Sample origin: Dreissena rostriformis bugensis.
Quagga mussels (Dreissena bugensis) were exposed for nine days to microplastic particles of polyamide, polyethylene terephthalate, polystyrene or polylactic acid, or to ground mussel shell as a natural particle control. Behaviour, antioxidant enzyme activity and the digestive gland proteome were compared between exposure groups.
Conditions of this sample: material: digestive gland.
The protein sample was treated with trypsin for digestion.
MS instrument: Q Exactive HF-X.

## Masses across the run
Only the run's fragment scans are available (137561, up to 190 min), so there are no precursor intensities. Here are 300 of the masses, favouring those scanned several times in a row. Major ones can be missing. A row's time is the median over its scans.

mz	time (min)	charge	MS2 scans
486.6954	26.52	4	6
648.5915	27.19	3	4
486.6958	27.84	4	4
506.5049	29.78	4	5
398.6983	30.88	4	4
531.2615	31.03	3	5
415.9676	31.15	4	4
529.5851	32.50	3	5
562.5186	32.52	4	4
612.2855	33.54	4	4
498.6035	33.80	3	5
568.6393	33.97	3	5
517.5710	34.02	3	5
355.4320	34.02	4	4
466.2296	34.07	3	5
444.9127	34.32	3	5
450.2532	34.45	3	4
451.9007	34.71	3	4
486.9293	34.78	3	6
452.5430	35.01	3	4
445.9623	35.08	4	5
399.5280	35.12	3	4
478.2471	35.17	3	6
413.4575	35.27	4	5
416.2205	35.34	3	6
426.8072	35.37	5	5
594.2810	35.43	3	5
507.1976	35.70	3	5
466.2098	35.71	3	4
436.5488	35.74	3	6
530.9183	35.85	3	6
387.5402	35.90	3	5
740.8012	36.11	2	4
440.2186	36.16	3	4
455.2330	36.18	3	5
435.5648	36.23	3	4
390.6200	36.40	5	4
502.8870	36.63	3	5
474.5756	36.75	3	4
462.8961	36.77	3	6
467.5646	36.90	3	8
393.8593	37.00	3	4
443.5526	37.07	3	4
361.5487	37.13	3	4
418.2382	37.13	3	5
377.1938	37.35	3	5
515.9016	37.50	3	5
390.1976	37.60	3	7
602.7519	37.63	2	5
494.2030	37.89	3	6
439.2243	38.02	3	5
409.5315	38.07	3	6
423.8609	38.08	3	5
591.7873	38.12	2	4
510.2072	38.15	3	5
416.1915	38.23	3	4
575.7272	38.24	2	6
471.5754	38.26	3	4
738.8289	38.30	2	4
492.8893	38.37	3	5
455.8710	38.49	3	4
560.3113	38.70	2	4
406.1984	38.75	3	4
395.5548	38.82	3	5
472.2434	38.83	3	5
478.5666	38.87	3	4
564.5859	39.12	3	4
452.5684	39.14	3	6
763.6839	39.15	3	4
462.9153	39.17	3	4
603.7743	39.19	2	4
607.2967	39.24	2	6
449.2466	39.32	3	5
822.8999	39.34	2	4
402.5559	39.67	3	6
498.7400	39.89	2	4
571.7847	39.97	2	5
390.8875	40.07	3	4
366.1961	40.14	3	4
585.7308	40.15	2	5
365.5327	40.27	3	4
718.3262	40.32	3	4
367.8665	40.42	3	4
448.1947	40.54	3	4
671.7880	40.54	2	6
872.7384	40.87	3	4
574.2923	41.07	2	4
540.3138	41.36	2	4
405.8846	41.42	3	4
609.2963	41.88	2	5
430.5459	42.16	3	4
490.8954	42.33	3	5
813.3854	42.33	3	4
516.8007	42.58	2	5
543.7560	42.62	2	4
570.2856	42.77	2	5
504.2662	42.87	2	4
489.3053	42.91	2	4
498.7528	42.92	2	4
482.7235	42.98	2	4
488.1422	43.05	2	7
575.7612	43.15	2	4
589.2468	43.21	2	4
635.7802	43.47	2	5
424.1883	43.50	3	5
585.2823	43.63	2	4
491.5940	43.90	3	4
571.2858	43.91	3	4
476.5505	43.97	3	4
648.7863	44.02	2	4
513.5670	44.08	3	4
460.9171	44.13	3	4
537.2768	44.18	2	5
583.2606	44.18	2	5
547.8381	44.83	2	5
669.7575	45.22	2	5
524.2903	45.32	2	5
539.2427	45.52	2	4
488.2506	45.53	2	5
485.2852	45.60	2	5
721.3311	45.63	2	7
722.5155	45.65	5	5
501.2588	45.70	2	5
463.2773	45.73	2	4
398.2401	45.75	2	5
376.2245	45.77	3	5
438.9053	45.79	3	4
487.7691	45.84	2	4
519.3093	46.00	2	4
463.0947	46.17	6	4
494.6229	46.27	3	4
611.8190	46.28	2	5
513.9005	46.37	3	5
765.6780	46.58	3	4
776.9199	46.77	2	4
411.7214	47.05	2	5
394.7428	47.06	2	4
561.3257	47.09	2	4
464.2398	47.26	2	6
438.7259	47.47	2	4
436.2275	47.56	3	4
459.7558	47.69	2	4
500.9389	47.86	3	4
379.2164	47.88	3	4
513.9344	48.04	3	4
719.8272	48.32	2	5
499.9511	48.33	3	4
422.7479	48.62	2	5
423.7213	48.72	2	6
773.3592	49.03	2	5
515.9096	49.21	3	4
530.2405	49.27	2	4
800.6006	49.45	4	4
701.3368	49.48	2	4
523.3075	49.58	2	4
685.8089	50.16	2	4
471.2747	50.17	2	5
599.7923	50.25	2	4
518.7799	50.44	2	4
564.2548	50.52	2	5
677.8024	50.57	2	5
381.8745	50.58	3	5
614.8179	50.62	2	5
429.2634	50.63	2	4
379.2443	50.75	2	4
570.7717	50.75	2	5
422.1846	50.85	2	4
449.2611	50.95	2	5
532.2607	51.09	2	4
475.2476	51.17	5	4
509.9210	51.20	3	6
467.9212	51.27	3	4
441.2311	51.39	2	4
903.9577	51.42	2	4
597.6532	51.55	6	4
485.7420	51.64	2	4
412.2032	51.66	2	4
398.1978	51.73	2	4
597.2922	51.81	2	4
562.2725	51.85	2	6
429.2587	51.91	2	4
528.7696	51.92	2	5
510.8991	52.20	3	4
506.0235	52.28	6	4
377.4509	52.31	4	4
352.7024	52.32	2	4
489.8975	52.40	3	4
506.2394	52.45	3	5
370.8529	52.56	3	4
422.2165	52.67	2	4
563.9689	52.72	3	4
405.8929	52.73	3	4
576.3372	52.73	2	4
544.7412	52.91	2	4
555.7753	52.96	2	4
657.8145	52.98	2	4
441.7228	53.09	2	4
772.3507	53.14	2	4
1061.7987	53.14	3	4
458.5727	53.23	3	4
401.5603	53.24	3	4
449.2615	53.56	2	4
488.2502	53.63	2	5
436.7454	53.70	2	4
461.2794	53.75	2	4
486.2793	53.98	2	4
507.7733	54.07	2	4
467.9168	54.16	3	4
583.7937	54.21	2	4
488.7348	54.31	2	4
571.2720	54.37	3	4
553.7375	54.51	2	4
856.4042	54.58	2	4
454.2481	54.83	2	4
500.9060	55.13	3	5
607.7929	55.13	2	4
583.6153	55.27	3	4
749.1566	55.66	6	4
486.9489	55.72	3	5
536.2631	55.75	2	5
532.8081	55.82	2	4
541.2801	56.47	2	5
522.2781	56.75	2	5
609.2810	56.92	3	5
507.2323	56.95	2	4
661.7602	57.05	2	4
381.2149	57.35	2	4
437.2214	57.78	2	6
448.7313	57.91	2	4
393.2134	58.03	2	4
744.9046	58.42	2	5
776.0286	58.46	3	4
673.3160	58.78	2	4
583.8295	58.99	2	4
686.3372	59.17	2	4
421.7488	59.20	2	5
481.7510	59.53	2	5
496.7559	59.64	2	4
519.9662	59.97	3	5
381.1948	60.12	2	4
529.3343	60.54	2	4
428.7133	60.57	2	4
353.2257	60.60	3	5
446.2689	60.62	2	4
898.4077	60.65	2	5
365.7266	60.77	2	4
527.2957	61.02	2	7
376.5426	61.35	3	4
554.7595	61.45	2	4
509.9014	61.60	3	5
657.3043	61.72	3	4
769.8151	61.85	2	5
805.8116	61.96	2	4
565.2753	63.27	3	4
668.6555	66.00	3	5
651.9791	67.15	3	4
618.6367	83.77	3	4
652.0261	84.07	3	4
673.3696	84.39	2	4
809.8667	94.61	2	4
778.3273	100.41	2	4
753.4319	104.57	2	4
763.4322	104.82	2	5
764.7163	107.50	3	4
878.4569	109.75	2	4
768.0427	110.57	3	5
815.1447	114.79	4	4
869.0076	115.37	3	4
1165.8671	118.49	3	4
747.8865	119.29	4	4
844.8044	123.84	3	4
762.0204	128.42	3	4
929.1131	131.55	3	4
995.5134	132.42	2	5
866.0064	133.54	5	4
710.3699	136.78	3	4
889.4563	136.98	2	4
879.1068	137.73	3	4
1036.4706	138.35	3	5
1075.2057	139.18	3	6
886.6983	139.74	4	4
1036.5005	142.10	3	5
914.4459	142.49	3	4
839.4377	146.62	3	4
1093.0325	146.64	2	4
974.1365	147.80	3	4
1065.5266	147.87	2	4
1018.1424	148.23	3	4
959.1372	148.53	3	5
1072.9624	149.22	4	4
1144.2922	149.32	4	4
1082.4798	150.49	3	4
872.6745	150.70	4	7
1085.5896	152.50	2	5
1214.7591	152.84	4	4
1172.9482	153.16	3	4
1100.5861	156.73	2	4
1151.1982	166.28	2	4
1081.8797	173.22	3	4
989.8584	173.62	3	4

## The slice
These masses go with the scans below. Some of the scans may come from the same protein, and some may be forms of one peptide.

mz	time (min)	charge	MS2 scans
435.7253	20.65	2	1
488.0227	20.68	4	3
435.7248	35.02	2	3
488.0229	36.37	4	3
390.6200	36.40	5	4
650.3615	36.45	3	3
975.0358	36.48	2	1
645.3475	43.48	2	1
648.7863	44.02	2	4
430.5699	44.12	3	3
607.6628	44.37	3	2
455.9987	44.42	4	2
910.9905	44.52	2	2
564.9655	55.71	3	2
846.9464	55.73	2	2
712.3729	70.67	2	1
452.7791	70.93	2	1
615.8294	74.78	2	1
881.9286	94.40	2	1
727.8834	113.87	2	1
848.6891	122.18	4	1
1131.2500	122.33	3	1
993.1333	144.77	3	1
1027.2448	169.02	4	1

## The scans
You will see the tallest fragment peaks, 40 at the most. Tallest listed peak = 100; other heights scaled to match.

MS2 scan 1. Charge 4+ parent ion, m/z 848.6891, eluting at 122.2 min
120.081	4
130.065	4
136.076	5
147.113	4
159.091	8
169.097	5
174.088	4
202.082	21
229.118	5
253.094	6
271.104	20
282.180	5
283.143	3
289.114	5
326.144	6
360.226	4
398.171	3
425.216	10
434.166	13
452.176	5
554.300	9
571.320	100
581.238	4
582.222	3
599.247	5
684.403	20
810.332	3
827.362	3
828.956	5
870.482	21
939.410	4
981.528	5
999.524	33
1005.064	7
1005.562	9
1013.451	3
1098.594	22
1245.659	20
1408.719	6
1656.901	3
Best match: NAHTIGC(+57.02)NAVSWAPALAPNALFDQTGRPTLVK selected as M+1 (0.60) / another sequence or form (0.40)
Protein: Protein SEC13 homolog (DPMN_000425, A0A9D4MIZ0, Dreissena polymorpha), if the peptide is right
Marked peaks:
147.113: y1
1656.901: y15
828.956: y15²⁺
1005.064: y19²⁺
939.410: b9
120.081: imm F
159.091: imm W
1005.562: y19²⁺ M+1

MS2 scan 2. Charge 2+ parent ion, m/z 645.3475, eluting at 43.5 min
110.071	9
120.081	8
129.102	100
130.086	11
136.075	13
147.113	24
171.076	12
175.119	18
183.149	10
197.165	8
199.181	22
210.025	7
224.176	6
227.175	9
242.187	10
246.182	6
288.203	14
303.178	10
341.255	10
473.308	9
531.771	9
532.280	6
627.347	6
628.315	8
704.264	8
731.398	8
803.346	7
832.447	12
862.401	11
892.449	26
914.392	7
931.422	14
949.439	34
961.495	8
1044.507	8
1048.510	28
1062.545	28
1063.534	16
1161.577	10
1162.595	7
Best match: KLVSGGC(+57.02)DNLVK (0.99)
Protein: Protein SEC13 homolog (DPMN_000425, A0A9D4MIZ0, Dreissena polymorpha)
Marked peaks:
147.113: y1
246.182: y2
473.308: y4
862.401: y8
949.439: y9
1048.510: y10
1161.577: y11
242.187: b2
341.255: b3
931.422: b9
1044.507: b10
129.102: y1-H2O
130.086: y1-NH3
224.176: b2-H2O
914.392: b9-NH3

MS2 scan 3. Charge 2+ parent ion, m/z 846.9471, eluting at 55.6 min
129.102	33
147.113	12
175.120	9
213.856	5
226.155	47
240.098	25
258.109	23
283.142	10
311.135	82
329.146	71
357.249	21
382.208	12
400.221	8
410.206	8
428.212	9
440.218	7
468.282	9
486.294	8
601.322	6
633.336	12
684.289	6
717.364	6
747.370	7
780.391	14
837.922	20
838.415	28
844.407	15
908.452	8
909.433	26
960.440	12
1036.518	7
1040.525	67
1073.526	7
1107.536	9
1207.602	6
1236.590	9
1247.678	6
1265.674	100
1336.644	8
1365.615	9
Best match: no peptide assigned

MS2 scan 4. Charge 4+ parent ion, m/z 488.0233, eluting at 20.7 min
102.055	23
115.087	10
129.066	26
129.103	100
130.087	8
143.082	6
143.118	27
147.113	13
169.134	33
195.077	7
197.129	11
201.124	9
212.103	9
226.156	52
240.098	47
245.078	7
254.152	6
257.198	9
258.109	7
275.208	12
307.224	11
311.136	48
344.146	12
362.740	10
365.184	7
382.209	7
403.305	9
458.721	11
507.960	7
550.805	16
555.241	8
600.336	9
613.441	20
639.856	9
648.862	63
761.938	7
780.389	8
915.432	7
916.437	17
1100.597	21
Best match: EQAVPKPVGGEDEPVK(+14.02)KK (0.25) / another sequence or form (0.75)
Protein: Large ribosomal subunit protein uL22 (DPMN_110398, A0A9D4KBY9, Dreissena polymorpha), if the peptide is right
Marked peaks:
147.113: y1
275.208: y2
613.441: y5
307.224: y5²⁺
1100.597: y10
550.805: y10²⁺
600.336: y11²⁺
648.862: y12²⁺
507.960: y14³⁺
258.109: b2
129.103: y1-H2O
130.087: y1-NH3
257.198: y2-H2O
362.740: y6-H2O²⁺
639.856: y12-H2O²⁺
240.098: b2-H2O
311.136: b3-H2O
102.055: a1
169.134: int(VP-CO)
197.129: int(VP)
226.156: int(PK)
245.078: int(ED)
254.152: int(PVG)
555.241: int(PVGGED)

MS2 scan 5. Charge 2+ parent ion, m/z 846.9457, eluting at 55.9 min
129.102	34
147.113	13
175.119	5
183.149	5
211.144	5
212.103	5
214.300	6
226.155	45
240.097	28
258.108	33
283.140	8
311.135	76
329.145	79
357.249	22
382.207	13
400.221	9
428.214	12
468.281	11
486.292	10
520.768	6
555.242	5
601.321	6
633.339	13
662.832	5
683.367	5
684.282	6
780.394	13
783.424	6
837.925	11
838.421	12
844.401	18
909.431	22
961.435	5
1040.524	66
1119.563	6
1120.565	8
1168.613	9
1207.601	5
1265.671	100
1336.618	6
Best match: unknown

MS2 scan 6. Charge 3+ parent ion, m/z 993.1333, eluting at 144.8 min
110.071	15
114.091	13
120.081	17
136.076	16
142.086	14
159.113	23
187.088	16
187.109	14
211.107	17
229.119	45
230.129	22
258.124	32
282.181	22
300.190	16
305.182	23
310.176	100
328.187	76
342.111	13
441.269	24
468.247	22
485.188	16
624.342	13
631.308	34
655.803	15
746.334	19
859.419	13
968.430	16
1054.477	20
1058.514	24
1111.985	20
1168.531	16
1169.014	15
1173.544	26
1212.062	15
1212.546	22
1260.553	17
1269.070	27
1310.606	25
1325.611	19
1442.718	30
Best match: (+42.01)-VSVLNSIDTAHEDMIHDAQLDYYGTK (0.99)
Protein: Protein SEC13 homolog (DPMN_000425, A0A9D4MIZ0, Dreissena polymorpha)
Marked peaks:
305.182: y3
468.247: y4
631.308: y5
746.334: y6
859.419: y7
1058.514: y9
1173.544: y10
1310.606: y11
655.803: y11²⁺
968.430: y16²⁺
1054.477: y18²⁺
1111.985: y19²⁺
1168.531: y20²⁺
1269.070: y22²⁺
1325.611: y23²⁺
142.086: b1
229.119: b2
328.187: b3
441.269: b4
1260.553: y22-NH3²⁺
211.107: b2-H2O
310.176: b3-H2O
624.342: b6-H2O
114.091: a1
300.190: a3
159.113: int(SV-CO)
187.109: int(SV)
110.071: imm H
136.076: imm Y

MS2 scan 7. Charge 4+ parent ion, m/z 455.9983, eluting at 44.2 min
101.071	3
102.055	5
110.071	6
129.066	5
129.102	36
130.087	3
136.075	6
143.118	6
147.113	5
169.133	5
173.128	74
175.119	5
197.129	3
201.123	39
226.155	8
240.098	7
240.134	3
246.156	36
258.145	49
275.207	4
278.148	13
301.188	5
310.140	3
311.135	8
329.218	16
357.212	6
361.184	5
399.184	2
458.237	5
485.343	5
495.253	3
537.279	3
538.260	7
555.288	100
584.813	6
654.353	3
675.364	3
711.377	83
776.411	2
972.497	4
Best match: EQAVPKPVGGED(+14.02)EPVKK (0.15) / EQAVPKPVGGEDE(+14.02)PVKK (0.05) / EQAVPKPVGGE(+14.02)DEPVKK (0.05) / EQAVPKPVGGEDEPVK(+14.02)K (0.05) / another sequence or form (0.70)
Too few site-determining ions to place the modification firmly.
Protein: Large ribosomal subunit protein uL22 (DPMN_110398, A0A9D4KBY9, Dreissena polymorpha), if the peptide is right
Marked peaks under the best match:
147.113: y1
275.207: y2
458.237: y8²⁺
972.497: y9
584.813: y11²⁺
129.102: y1-H2O
130.087: y1-NH3
240.098: b2-H2O
311.135: b3-H2O
102.055: a1
101.071: imm Q

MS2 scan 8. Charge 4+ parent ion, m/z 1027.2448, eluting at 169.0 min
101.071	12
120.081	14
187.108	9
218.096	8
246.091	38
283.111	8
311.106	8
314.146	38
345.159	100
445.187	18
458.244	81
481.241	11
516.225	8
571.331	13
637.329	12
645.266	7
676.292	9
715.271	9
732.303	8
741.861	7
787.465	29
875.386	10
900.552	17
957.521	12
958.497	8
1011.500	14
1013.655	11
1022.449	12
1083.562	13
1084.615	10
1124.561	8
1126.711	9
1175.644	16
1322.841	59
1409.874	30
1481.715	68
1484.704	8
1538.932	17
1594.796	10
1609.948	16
Best match: no reliable match
A peptide near this m/z would explain some peaks: NMVIIPEMIGSMVGVYNGK, 2+, precursor 1026.52. Ions: b2 246.091, b3 345.159, b4 458.244, y4 481.241, b5 571.331, y6 637.329, y14 1481.715, y15 1594.796

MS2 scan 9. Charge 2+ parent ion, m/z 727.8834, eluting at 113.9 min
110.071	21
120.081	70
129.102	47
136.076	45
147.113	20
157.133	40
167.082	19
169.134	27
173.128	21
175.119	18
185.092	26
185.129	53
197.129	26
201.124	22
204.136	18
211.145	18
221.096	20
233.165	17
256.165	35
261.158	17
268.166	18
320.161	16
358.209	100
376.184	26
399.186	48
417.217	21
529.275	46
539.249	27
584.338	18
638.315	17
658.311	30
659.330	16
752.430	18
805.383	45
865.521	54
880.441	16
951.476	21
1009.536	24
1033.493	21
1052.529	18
Best match: ALAFTALEVYNDK (0.99)
Protein: Peptidase M20 domain-containing protein 2 (DPMN_051148, A0A9D4CHD2, Dreissena polymorpha)
Marked peaks:
147.113: y1
376.184: y3
539.249: y4
638.315: y5
880.441: y7
951.476: y8
1052.529: y9
185.129: b2
256.165: b3
129.102: y1-H2O
157.133: a2
320.161: int(AFT)
120.081: imm F
136.076: imm Y

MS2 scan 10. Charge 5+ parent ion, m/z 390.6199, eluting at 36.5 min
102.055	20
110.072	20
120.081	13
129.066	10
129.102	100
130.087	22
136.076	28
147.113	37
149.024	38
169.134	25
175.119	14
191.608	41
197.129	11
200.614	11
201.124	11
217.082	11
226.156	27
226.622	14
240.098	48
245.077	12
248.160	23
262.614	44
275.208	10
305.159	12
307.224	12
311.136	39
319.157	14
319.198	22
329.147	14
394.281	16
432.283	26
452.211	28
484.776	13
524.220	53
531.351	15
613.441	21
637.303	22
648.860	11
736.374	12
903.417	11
Best match: EQAVPKPVGGEDEPVK(+14.02)KK (0.35) / another sequence or form (0.65)
Protein: Large ribosomal subunit protein uL22 (DPMN_110398, A0A9D4KBY9, Dreissena polymorpha), if the peptide is right
Marked peaks:
147.113: y1
275.208: y2
613.441: y5
307.224: y5²⁺
648.860: y12²⁺
329.147: b3
129.102: y1-H2O
130.087: y1-NH3
484.776: y8-H2O²⁺
240.098: b2-H2O
311.136: b3-H2O
102.055: a1

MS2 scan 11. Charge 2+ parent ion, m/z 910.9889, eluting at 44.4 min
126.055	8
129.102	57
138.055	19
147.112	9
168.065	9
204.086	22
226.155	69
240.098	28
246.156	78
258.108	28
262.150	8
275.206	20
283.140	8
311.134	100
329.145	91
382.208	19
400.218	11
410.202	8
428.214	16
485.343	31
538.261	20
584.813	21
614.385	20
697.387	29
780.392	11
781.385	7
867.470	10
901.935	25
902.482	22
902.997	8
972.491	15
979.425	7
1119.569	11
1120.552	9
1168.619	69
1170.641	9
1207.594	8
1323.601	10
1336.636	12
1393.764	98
Best match: EQAVPKPVGGEDEPVK(+14.02)K (0.40) / another sequence or form (0.60)
Protein: Large ribosomal subunit protein uL22 (DPMN_110398, A0A9D4KBY9, Dreissena polymorpha), if the peptide is right
Marked peaks:
147.112: y1
485.343: y4
614.385: y5
972.491: y9
1168.619: y11
584.813: y11²⁺
1393.764: y13
697.387: y13²⁺
258.108: b2
329.145: b3
428.214: b4
1207.594: b12
1336.636: b13
129.102: y1-H2O
240.098: b2-H2O
311.134: b3-H2O
410.202: b4-H2O
400.218: a4
902.482: precursor-NH3²⁺
226.155: int(PK)

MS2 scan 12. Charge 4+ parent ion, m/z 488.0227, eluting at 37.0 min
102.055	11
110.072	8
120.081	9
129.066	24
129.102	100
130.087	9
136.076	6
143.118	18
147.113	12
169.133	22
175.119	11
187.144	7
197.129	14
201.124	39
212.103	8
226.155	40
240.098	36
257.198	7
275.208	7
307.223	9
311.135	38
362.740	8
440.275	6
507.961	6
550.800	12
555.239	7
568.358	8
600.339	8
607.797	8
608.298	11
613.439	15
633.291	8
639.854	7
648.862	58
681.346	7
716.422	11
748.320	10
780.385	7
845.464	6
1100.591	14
Best match: EQAVPKPVGGEDEPVK(+14.02)KK (0.35) / another sequence or form (0.65)
Protein: Large ribosomal subunit protein uL22 (DPMN_110398, A0A9D4KBY9, Dreissena polymorpha), if the peptide is right
Marked peaks:
147.113: y1
275.208: y2
613.439: y5
307.223: y5²⁺
1100.591: y10
550.800: y10²⁺
600.339: y11²⁺
648.862: y12²⁺
507.961: y14³⁺
129.102: y1-H2O
130.087: y1-NH3
257.198: y2-H2O
362.740: y6-H2O²⁺
639.854: y12-H2O²⁺
240.098: b2-H2O
311.135: b3-H2O
102.055: a1
555.239: int(PVGGED)

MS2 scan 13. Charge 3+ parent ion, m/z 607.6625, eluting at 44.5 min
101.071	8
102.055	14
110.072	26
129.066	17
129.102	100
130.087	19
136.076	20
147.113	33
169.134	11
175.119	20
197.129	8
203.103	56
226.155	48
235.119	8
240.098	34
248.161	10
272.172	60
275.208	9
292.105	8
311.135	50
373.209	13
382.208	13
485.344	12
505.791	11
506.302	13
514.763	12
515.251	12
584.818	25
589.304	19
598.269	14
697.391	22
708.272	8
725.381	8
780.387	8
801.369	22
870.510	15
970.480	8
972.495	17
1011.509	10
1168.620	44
Best match: EQAVPKPVGGED(+14.02)EPVKK (0.15) / EQAVPKPVGGEDE(+14.02)PVKK (0.10) / EQAVPKPVGGE(+14.02)DEPVKK (0.10) / EQAVPKPVGGEDEPVK(+14.02)K (0.05) / another sequence or form (0.60)
Too few site-determining ions to place the modification firmly.
Protein: Large ribosomal subunit protein uL22 (DPMN_110398, A0A9D4KBY9, Dreissena polymorpha), if the peptide is right
Marked peaks under the best match:
147.113: y1
275.208: y2
972.495: y9
1168.620: y11
584.818: y11²⁺
697.391: y13²⁺
129.102: y1-H2O
130.087: y1-NH3
240.098: b2-H2O
311.135: b3-H2O
102.055: a1
101.071: imm Q

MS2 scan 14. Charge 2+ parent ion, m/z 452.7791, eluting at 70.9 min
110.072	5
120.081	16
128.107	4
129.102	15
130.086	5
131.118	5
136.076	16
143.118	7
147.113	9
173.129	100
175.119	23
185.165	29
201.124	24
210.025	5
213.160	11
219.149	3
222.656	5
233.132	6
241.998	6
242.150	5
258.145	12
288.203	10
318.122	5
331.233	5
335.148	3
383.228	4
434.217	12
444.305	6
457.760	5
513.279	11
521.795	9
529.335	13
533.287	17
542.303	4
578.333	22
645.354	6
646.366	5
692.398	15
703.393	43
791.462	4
Best match: IVYPTLAK (0.90)
Protein: Uncharacterized protein (DPMN_025502, A0A9D4LPE8, Dreissena polymorpha)
Marked peaks:
147.113: y1
331.233: y3
529.335: y5
692.398: y6
791.462: y7
213.160: b2
129.102: y1-H2O
130.086: y1-NH3
201.124: y2-NH3
185.165: a2
383.228: int(PTLA)
136.076: imm Y

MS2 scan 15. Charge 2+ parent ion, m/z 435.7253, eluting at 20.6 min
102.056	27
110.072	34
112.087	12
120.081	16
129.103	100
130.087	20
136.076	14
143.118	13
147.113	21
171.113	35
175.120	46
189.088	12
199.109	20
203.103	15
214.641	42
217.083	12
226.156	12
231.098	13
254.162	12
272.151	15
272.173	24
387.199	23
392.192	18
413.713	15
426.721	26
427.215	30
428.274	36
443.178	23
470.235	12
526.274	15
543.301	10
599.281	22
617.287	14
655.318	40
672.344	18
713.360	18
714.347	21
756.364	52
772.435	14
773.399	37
Best match: PTDERPR (0.65) / another sequence or form (0.35)
Marked peaks:
175.120: y1
272.173: y2
428.274: y3
672.344: y5
773.399: y6
387.199: y6²⁺
199.109: b2
443.178: b4
599.281: b5
254.162: y2-H2O
655.318: y5-NH3
756.364: y6-NH3
171.113: a2
426.721: precursor-H2O²⁺
427.215: precursor-NH3²⁺
189.088: int(TD-CO)
217.083: int(TD)
102.056: imm E
112.087: imm R-NH3

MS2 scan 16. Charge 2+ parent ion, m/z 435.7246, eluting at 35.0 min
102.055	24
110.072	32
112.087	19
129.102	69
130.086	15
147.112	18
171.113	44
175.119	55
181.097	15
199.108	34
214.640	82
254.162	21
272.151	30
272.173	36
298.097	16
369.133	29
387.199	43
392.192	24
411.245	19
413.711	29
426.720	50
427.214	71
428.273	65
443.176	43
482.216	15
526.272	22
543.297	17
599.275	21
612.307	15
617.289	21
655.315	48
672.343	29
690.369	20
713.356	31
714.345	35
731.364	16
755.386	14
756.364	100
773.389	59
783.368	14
Best match: PTDERPR (0.65) / another sequence or form (0.35)
Marked peaks:
175.119: y1
272.173: y2
428.273: y3
672.343: y5
773.389: y6
387.199: y6²⁺
199.108: b2
443.176: b4
599.275: b5
254.162: y2-H2O
411.245: y3-NH3
655.315: y5-NH3
755.386: y6-H2O
756.364: y6-NH3
181.097: b2-H2O
171.113: a2
426.720: precursor-H2O²⁺
427.214: precursor-NH3²⁺
102.055: imm E
112.087: imm R-NH3

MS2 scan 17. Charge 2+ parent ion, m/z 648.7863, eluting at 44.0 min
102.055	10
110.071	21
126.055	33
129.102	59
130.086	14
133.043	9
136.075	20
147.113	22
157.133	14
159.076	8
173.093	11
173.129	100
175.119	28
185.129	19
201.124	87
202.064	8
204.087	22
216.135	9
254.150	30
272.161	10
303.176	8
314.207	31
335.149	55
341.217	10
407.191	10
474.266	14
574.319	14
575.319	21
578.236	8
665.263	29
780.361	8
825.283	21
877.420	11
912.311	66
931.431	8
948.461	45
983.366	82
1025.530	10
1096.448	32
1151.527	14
Best match: SIIASC(+57.02)SQDC(+57.02)R (0.99)
Protein: Protein SEC13 homolog (DPMN_000425, A0A9D4MIZ0, Dreissena polymorpha)
Marked peaks:
175.119: y1
335.149: y2
578.236: y4
665.263: y5
983.366: y8
1096.448: y9
201.124: b2
314.207: b3
173.129: a2
157.133: int(IA-CO)
159.076: int(AS)
185.129: int(IA)
254.150: int(IAS-H2O)
272.161: int(IAS)
133.043: imm C(cam)

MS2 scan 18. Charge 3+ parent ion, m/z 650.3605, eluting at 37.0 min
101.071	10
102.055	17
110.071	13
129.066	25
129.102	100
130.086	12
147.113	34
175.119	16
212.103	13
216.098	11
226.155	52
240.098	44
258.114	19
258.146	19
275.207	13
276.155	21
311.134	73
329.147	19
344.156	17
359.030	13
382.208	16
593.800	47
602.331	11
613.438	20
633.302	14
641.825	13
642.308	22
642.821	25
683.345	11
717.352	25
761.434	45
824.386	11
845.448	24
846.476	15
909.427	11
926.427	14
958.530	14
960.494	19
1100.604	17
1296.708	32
Best match: EQAVPKPVGGEDEPVK(+14.02)KK (0.75) / another sequence or form (0.25)
Protein: Large ribosomal subunit protein uL22 (DPMN_110398, A0A9D4KBY9, Dreissena polymorpha), if the peptide is right
Marked peaks:
147.113: y1
275.207: y2
613.438: y5
1100.604: y10
1296.708: y12
761.434: y14²⁺
846.476: y16²⁺
329.147: b3
717.352: b14²⁺
129.102: y1-H2O
130.086: y1-NH3
240.098: b2-H2O
311.134: b3-H2O
102.055: a1
101.071: imm Q

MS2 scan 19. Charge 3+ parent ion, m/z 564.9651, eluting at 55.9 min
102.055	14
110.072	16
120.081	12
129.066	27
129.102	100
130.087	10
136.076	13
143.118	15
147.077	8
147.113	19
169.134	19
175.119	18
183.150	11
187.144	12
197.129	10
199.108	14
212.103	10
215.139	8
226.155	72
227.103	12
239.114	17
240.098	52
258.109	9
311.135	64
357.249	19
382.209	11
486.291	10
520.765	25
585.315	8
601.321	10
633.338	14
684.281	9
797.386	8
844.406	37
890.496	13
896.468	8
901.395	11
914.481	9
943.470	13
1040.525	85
Best match: no confident match

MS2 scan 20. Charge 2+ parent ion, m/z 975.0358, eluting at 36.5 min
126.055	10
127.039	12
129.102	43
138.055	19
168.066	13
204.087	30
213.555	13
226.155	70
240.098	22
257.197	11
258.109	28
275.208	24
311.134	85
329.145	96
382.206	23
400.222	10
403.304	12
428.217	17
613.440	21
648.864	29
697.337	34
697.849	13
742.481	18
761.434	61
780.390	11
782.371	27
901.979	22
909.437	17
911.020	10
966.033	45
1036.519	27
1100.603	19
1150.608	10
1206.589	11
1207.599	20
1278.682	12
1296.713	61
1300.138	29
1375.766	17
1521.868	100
Best match: EQAVPKPVGGEDEPVK(+14.02)KK (0.35) / EQAVPKPVGGEDE(+14.02)PVKKK (0.25) / another sequence or form (0.40)
Too few site-determining ions to place the modification firmly.
Protein: Large ribosomal subunit protein uL22 (DPMN_110398, A0A9D4KBY9, Dreissena polymorpha), if the peptide is right
Marked peaks under the best match:
275.208: y2
613.440: y5
742.481: y6
1100.603: y10
1296.713: y12
648.864: y12²⁺
1521.868: y14
761.434: y14²⁺
258.109: b2
329.145: b3
428.217: b4
1207.599: b12
901.979: b17²⁺
129.102: y1-H2O
257.197: y2-H2O
240.098: b2-H2O
311.134: b3-H2O
400.222: a4
966.033: precursor-H2O²⁺
226.155: int(PK)

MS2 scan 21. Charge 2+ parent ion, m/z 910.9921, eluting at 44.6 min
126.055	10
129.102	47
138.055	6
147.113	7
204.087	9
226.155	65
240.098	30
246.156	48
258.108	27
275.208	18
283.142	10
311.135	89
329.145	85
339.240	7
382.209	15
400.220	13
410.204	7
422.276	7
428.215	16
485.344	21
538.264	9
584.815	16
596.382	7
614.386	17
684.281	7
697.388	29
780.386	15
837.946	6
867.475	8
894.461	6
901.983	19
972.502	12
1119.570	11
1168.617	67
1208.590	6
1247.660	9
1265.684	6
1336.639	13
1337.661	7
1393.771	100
Best match: EQAVPKPVGGEDEPVK(+14.02)K (0.35) / another sequence or form (0.65)
Protein: Large ribosomal subunit protein uL22 (DPMN_110398, A0A9D4KBY9, Dreissena polymorpha), if the peptide is right
Marked peaks:
147.113: y1
485.344: y4
614.386: y5
972.502: y9
1168.617: y11
584.815: y11²⁺
1393.771: y13
697.388: y13²⁺
258.108: b2
329.145: b3
428.215: b4
1336.639: b13
837.946: b16²⁺
129.102: y1-H2O
596.382: y5-H2O
240.098: b2-H2O
311.135: b3-H2O
410.204: b4-H2O
400.220: a4
901.983: precursor-H2O²⁺
226.155: int(PK)
339.240: int(PVK(+14.02))
422.276: int(VPKP)

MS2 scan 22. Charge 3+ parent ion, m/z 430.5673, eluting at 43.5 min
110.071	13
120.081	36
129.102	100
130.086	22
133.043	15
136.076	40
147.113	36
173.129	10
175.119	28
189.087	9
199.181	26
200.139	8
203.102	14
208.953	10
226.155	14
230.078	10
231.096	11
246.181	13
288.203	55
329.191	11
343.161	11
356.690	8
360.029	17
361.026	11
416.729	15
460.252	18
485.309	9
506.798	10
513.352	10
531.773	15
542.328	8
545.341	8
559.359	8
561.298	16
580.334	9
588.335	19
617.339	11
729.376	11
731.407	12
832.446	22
Best match: KLVSGGC(+57.02)DNLVK (0.90)
Protein: Protein SEC13 homolog (DPMN_000425, A0A9D4MIZ0, Dreissena polymorpha)
Marked peaks:
147.113: y1
246.181: y2
588.335: y5
485.309: b5
542.328: b6
129.102: y1-H2O
130.086: y1-NH3
133.043: imm C(cam)

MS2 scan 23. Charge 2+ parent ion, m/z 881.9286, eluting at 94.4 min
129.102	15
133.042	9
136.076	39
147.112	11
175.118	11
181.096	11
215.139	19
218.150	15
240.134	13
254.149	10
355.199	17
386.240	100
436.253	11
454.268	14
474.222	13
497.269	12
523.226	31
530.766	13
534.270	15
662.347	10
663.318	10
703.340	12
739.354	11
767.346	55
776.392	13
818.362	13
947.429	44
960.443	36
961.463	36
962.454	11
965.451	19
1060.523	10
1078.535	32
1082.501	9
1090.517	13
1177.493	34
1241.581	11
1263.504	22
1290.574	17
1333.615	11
Best match: GTLTVLGC(+57.02)PAEEGLC(+57.02)GK selected as M+1 (0.90)
Protein: Peptidase M20 domain-containing protein 2 (DPMN_051148, A0A9D4CHD2, Dreissena polymorpha)
Marked peaks:
147.112: y1
534.270: y5
960.443: y9
1177.493: y11
1290.574: y12
129.102: y1-H2O
254.149: b3-H2O
355.199: b4-H2O
454.268: b5-H2O
133.042: imm C(cam)

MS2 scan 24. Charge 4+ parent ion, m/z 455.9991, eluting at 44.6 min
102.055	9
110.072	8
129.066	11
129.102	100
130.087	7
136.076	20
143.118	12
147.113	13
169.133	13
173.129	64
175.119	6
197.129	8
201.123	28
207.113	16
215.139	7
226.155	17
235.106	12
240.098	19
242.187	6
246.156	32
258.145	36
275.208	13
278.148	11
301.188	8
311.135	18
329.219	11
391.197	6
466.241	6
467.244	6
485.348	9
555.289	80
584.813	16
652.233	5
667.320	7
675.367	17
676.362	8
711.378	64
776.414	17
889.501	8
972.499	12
Best match: no peptide assigned

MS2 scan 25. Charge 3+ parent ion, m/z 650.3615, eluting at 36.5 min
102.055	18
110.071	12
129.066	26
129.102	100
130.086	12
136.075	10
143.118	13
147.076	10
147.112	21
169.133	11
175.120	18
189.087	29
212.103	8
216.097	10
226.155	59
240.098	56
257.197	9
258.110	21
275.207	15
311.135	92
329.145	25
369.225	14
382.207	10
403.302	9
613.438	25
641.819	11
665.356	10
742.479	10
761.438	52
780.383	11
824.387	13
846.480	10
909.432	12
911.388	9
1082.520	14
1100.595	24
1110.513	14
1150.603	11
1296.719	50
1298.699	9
Best match: EQAVPKPVGGEDEPVK(+14.02)KK (0.35) / EQAVPKPVGGEDE(+14.02)PVKKK (0.20) / another sequence or form (0.45)
Too few site-determining ions to place the modification firmly.
Protein: Large ribosomal subunit protein uL22 (DPMN_110398, A0A9D4KBY9, Dreissena polymorpha), if the peptide is right
Marked peaks under the best match:
147.112: y1
275.207: y2
613.438: y5
742.479: y6
1100.595: y10
1296.719: y12
761.438: y14²⁺
846.480: y16²⁺
258.110: b2
329.145: b3
129.102: y1-H2O
130.086: y1-NH3
257.197: y2-H2O
240.098: b2-H2O
311.135: b3-H2O
102.055: a1
226.155: int(PK)

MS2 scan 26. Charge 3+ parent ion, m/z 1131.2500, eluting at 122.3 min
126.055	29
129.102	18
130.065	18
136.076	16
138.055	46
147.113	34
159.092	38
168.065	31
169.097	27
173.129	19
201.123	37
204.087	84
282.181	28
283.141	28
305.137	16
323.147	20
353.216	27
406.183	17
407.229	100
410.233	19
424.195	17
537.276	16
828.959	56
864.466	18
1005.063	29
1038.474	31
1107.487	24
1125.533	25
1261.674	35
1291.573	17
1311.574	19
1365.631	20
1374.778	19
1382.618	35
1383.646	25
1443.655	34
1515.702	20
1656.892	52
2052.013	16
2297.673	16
Best match: NAHTIGC(+57.02)NAVSWAPALAPNALFDQTGRPTLVK selected as M+1 (0.90)
Protein: Protein SEC13 homolog (DPMN_000425, A0A9D4MIZ0, Dreissena polymorpha)
Marked peaks:
147.113: y1
1261.674: y11
1374.778: y12
1656.892: y15
828.959: y15²⁺
864.466: y16²⁺
1005.063: y19²⁺
323.147: b3
424.195: b4
537.276: b5
1038.474: b10
1311.574: b12
1382.618: b13
129.102: y1-H2O
305.137: b3-H2O
406.183: b4-H2O
204.087: b4-NH3²⁺
1107.487: b11-H2O
169.097: int(AP)
282.181: int(PAL)
283.141: int(APN)
353.216: int(APAL)
159.092: imm W

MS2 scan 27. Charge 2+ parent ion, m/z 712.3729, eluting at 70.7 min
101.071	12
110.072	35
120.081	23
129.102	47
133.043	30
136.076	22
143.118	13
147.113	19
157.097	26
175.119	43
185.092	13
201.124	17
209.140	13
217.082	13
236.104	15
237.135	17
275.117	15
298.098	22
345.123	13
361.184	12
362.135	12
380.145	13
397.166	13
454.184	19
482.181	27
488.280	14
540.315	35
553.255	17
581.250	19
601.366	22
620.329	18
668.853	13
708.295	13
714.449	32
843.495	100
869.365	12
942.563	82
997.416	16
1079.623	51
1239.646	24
Best match: SPC(+57.02)HVEIILAER (0.99)
Protein: Large ribosomal subunit protein uL22 (DPMN_110398, A0A9D4KBY9, Dreissena polymorpha)
Marked peaks:
175.119: y1
488.280: y4
601.366: y5
714.449: y6
843.495: y7
942.563: y8
1079.623: y9
540.315: y9²⁺
1239.646: y10
620.329: y10²⁺
668.853: y11²⁺
185.092: b2
345.123: b3
482.181: b4
581.250: b5
157.097: a2
454.184: a4
553.255: a5
209.140: int(HV-CO)
237.135: int(HV)
298.098: int(C(+57.02)H)
397.166: int(C(+57.02)HV)
110.072: imm H
133.043: imm C(cam)

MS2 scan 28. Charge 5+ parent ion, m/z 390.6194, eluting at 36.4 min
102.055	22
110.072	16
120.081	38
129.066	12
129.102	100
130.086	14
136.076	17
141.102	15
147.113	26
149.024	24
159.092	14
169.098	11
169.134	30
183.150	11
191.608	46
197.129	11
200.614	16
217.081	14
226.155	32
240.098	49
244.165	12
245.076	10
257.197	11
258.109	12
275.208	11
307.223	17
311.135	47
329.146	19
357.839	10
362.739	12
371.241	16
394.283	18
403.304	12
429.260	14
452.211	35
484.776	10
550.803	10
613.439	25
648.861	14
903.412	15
Best match: EQAVPKPVGGEDEPVK(+14.02)KK (0.25) / another sequence or form (0.75)
Protein: Large ribosomal subunit protein uL22 (DPMN_110398, A0A9D4KBY9, Dreissena polymorpha), if the peptide is right
Marked peaks:
147.113: y1
275.208: y2
613.439: y5
307.223: y5²⁺
429.260: y7²⁺
550.803: y10²⁺
648.861: y12²⁺
258.109: b2
329.146: b3
129.102: y1-H2O
130.086: y1-NH3
257.197: y2-H2O
362.739: y6-H2O²⁺
484.776: y8-H2O²⁺
240.098: b2-H2O
311.135: b3-H2O
102.055: a1

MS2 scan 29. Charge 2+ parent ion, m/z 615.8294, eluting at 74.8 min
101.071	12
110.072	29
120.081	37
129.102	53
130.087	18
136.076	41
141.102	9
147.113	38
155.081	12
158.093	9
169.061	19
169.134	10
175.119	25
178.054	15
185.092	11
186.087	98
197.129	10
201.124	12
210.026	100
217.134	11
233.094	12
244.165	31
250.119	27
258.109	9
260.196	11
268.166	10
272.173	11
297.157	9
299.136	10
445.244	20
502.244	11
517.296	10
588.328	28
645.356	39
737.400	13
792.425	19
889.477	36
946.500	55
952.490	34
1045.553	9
Best match: ANVGPFGAEQIK (0.99)
Protein: Uncharacterized protein (DPMN_025502, A0A9D4LPE8, Dreissena polymorpha)
Marked peaks:
147.113: y1
260.196: y2
517.296: y4
645.356: y6
792.425: y7
889.477: y8
445.244: y8²⁺
946.500: y9
186.087: b2
129.102: y1-H2O
130.087: y1-NH3
169.061: b2-NH3
158.093: a2
155.081: int(GP)
258.109: int(EQ)
101.071: imm Q
120.081: imm F

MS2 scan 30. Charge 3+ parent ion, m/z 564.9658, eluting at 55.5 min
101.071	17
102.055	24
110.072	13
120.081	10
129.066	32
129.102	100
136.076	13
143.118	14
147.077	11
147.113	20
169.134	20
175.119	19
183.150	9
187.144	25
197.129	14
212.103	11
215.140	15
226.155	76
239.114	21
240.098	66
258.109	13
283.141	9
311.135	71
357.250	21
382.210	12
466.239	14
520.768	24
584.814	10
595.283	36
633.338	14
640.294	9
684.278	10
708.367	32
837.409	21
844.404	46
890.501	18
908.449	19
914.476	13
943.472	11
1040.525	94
Best match: unknown

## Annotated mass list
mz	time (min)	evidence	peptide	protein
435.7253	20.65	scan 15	PTDERPR (uncertain)	-
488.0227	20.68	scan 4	EQAVPKPVGGEDEPVK(+14.02)KK (only a guess)	Large ribosomal subunit protein uL22 (A0A9D4KBY9), if the peptide is right
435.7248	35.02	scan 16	PTDERPR (uncertain)	-
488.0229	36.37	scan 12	EQAVPKPVGGEDEPVK(+14.02)KK (only a guess)	Large ribosomal subunit protein uL22 (A0A9D4KBY9), if the peptide is right
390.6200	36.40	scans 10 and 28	EQAVPKPVGGEDEPVK(+14.02)KK (only a guess)	Large ribosomal subunit protein uL22 (A0A9D4KBY9), if the peptide is right
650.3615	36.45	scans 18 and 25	EQAVPKPVGGEDEPVK(+14.02)KK (uncertain)	Large ribosomal subunit protein uL22 (A0A9D4KBY9), if the peptide is right
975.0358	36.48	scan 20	EQAVPKPVGGEDEPVK(+14.02)KK (only a guess)	Large ribosomal subunit protein uL22 (A0A9D4KBY9), if the peptide is right
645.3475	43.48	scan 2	KLVSGGC(+57.02)DNLVK	Protein SEC13 homolog (A0A9D4MIZ0)
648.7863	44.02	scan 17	SIIASC(+57.02)SQDC(+57.02)R	Protein SEC13 homolog (A0A9D4MIZ0)
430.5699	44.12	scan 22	KLVSGGC(+57.02)DNLVK	Protein SEC13 homolog (A0A9D4MIZ0)
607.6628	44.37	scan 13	EQAVPKPVGGED(+14.02)EPVKK (only a guess)	Large ribosomal subunit protein uL22 (A0A9D4KBY9), if the peptide is right
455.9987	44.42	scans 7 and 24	EQAVPKPVGGED(+14.02)EPVKK (only a guess)	Large ribosomal subunit protein uL22 (A0A9D4KBY9), if the peptide is right
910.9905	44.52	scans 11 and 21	EQAVPKPVGGEDEPVK(+14.02)K (only a guess)	Large ribosomal subunit protein uL22 (A0A9D4KBY9), if the peptide is right
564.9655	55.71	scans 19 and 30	unlabelled	-
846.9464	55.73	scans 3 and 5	unlabelled	-
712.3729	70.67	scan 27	SPC(+57.02)HVEIILAER	Large ribosomal subunit protein uL22 (A0A9D4KBY9)
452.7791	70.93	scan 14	IVYPTLAK	Uncharacterized protein (A0A9D4LPE8)
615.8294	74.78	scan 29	ANVGPFGAEQIK	Uncharacterized protein (A0A9D4LPE8)
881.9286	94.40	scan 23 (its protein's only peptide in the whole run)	GTLTVLGC(+57.02)PAEEGLC(+57.02)GK selected as M+1	Peptidase M20 domain-containing protein 2 (A0A9D4CHD2) (rests on one peptide)
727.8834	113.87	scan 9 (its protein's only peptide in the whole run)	ALAFTALEVYNDK	Peptidase M20 domain-containing protein 2 (A0A9D4CHD2) (rests on one peptide)
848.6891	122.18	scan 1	NAHTIGC(+57.02)NAVSWAPALAPNALFDQTGRPTLVK selected as M+1 (uncertain)	Protein SEC13 homolog (A0A9D4MIZ0), if the peptide is right
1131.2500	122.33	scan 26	NAHTIGC(+57.02)NAVSWAPALAPNALFDQTGRPTLVK selected as M+1	Protein SEC13 homolog (A0A9D4MIZ0)
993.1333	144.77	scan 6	(+42.01)-VSVLNSIDTAHEDMIHDAQLDYYGTK	Protein SEC13 homolog (A0A9D4MIZ0)
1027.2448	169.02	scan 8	unlabelled	-

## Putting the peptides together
- Scans 2, 6, 17, 22 and 26: 4 peptides of Protein SEC13 homolog (DPMN_000425, A0A9D4MIZ0, Dreissena polymorpha). These scans cover residues 2-27, 147-190 and 226-236 of its 281 residues. Scan 1 may belong here too.
- Scans 9 and 23: 2 peptides of Peptidase M20 domain-containing protein 2 (DPMN_051148, A0A9D4CHD2, Dreissena polymorpha). These scans cover residues 124-140 and 370-382 of its 404 residues.
- Scans 14 and 29: 2 peptides of Uncharacterized protein (DPMN_025502, A0A9D4LPE8, Dreissena polymorpha). These scans cover residues 198-209 and 386-393 of its 605 residues.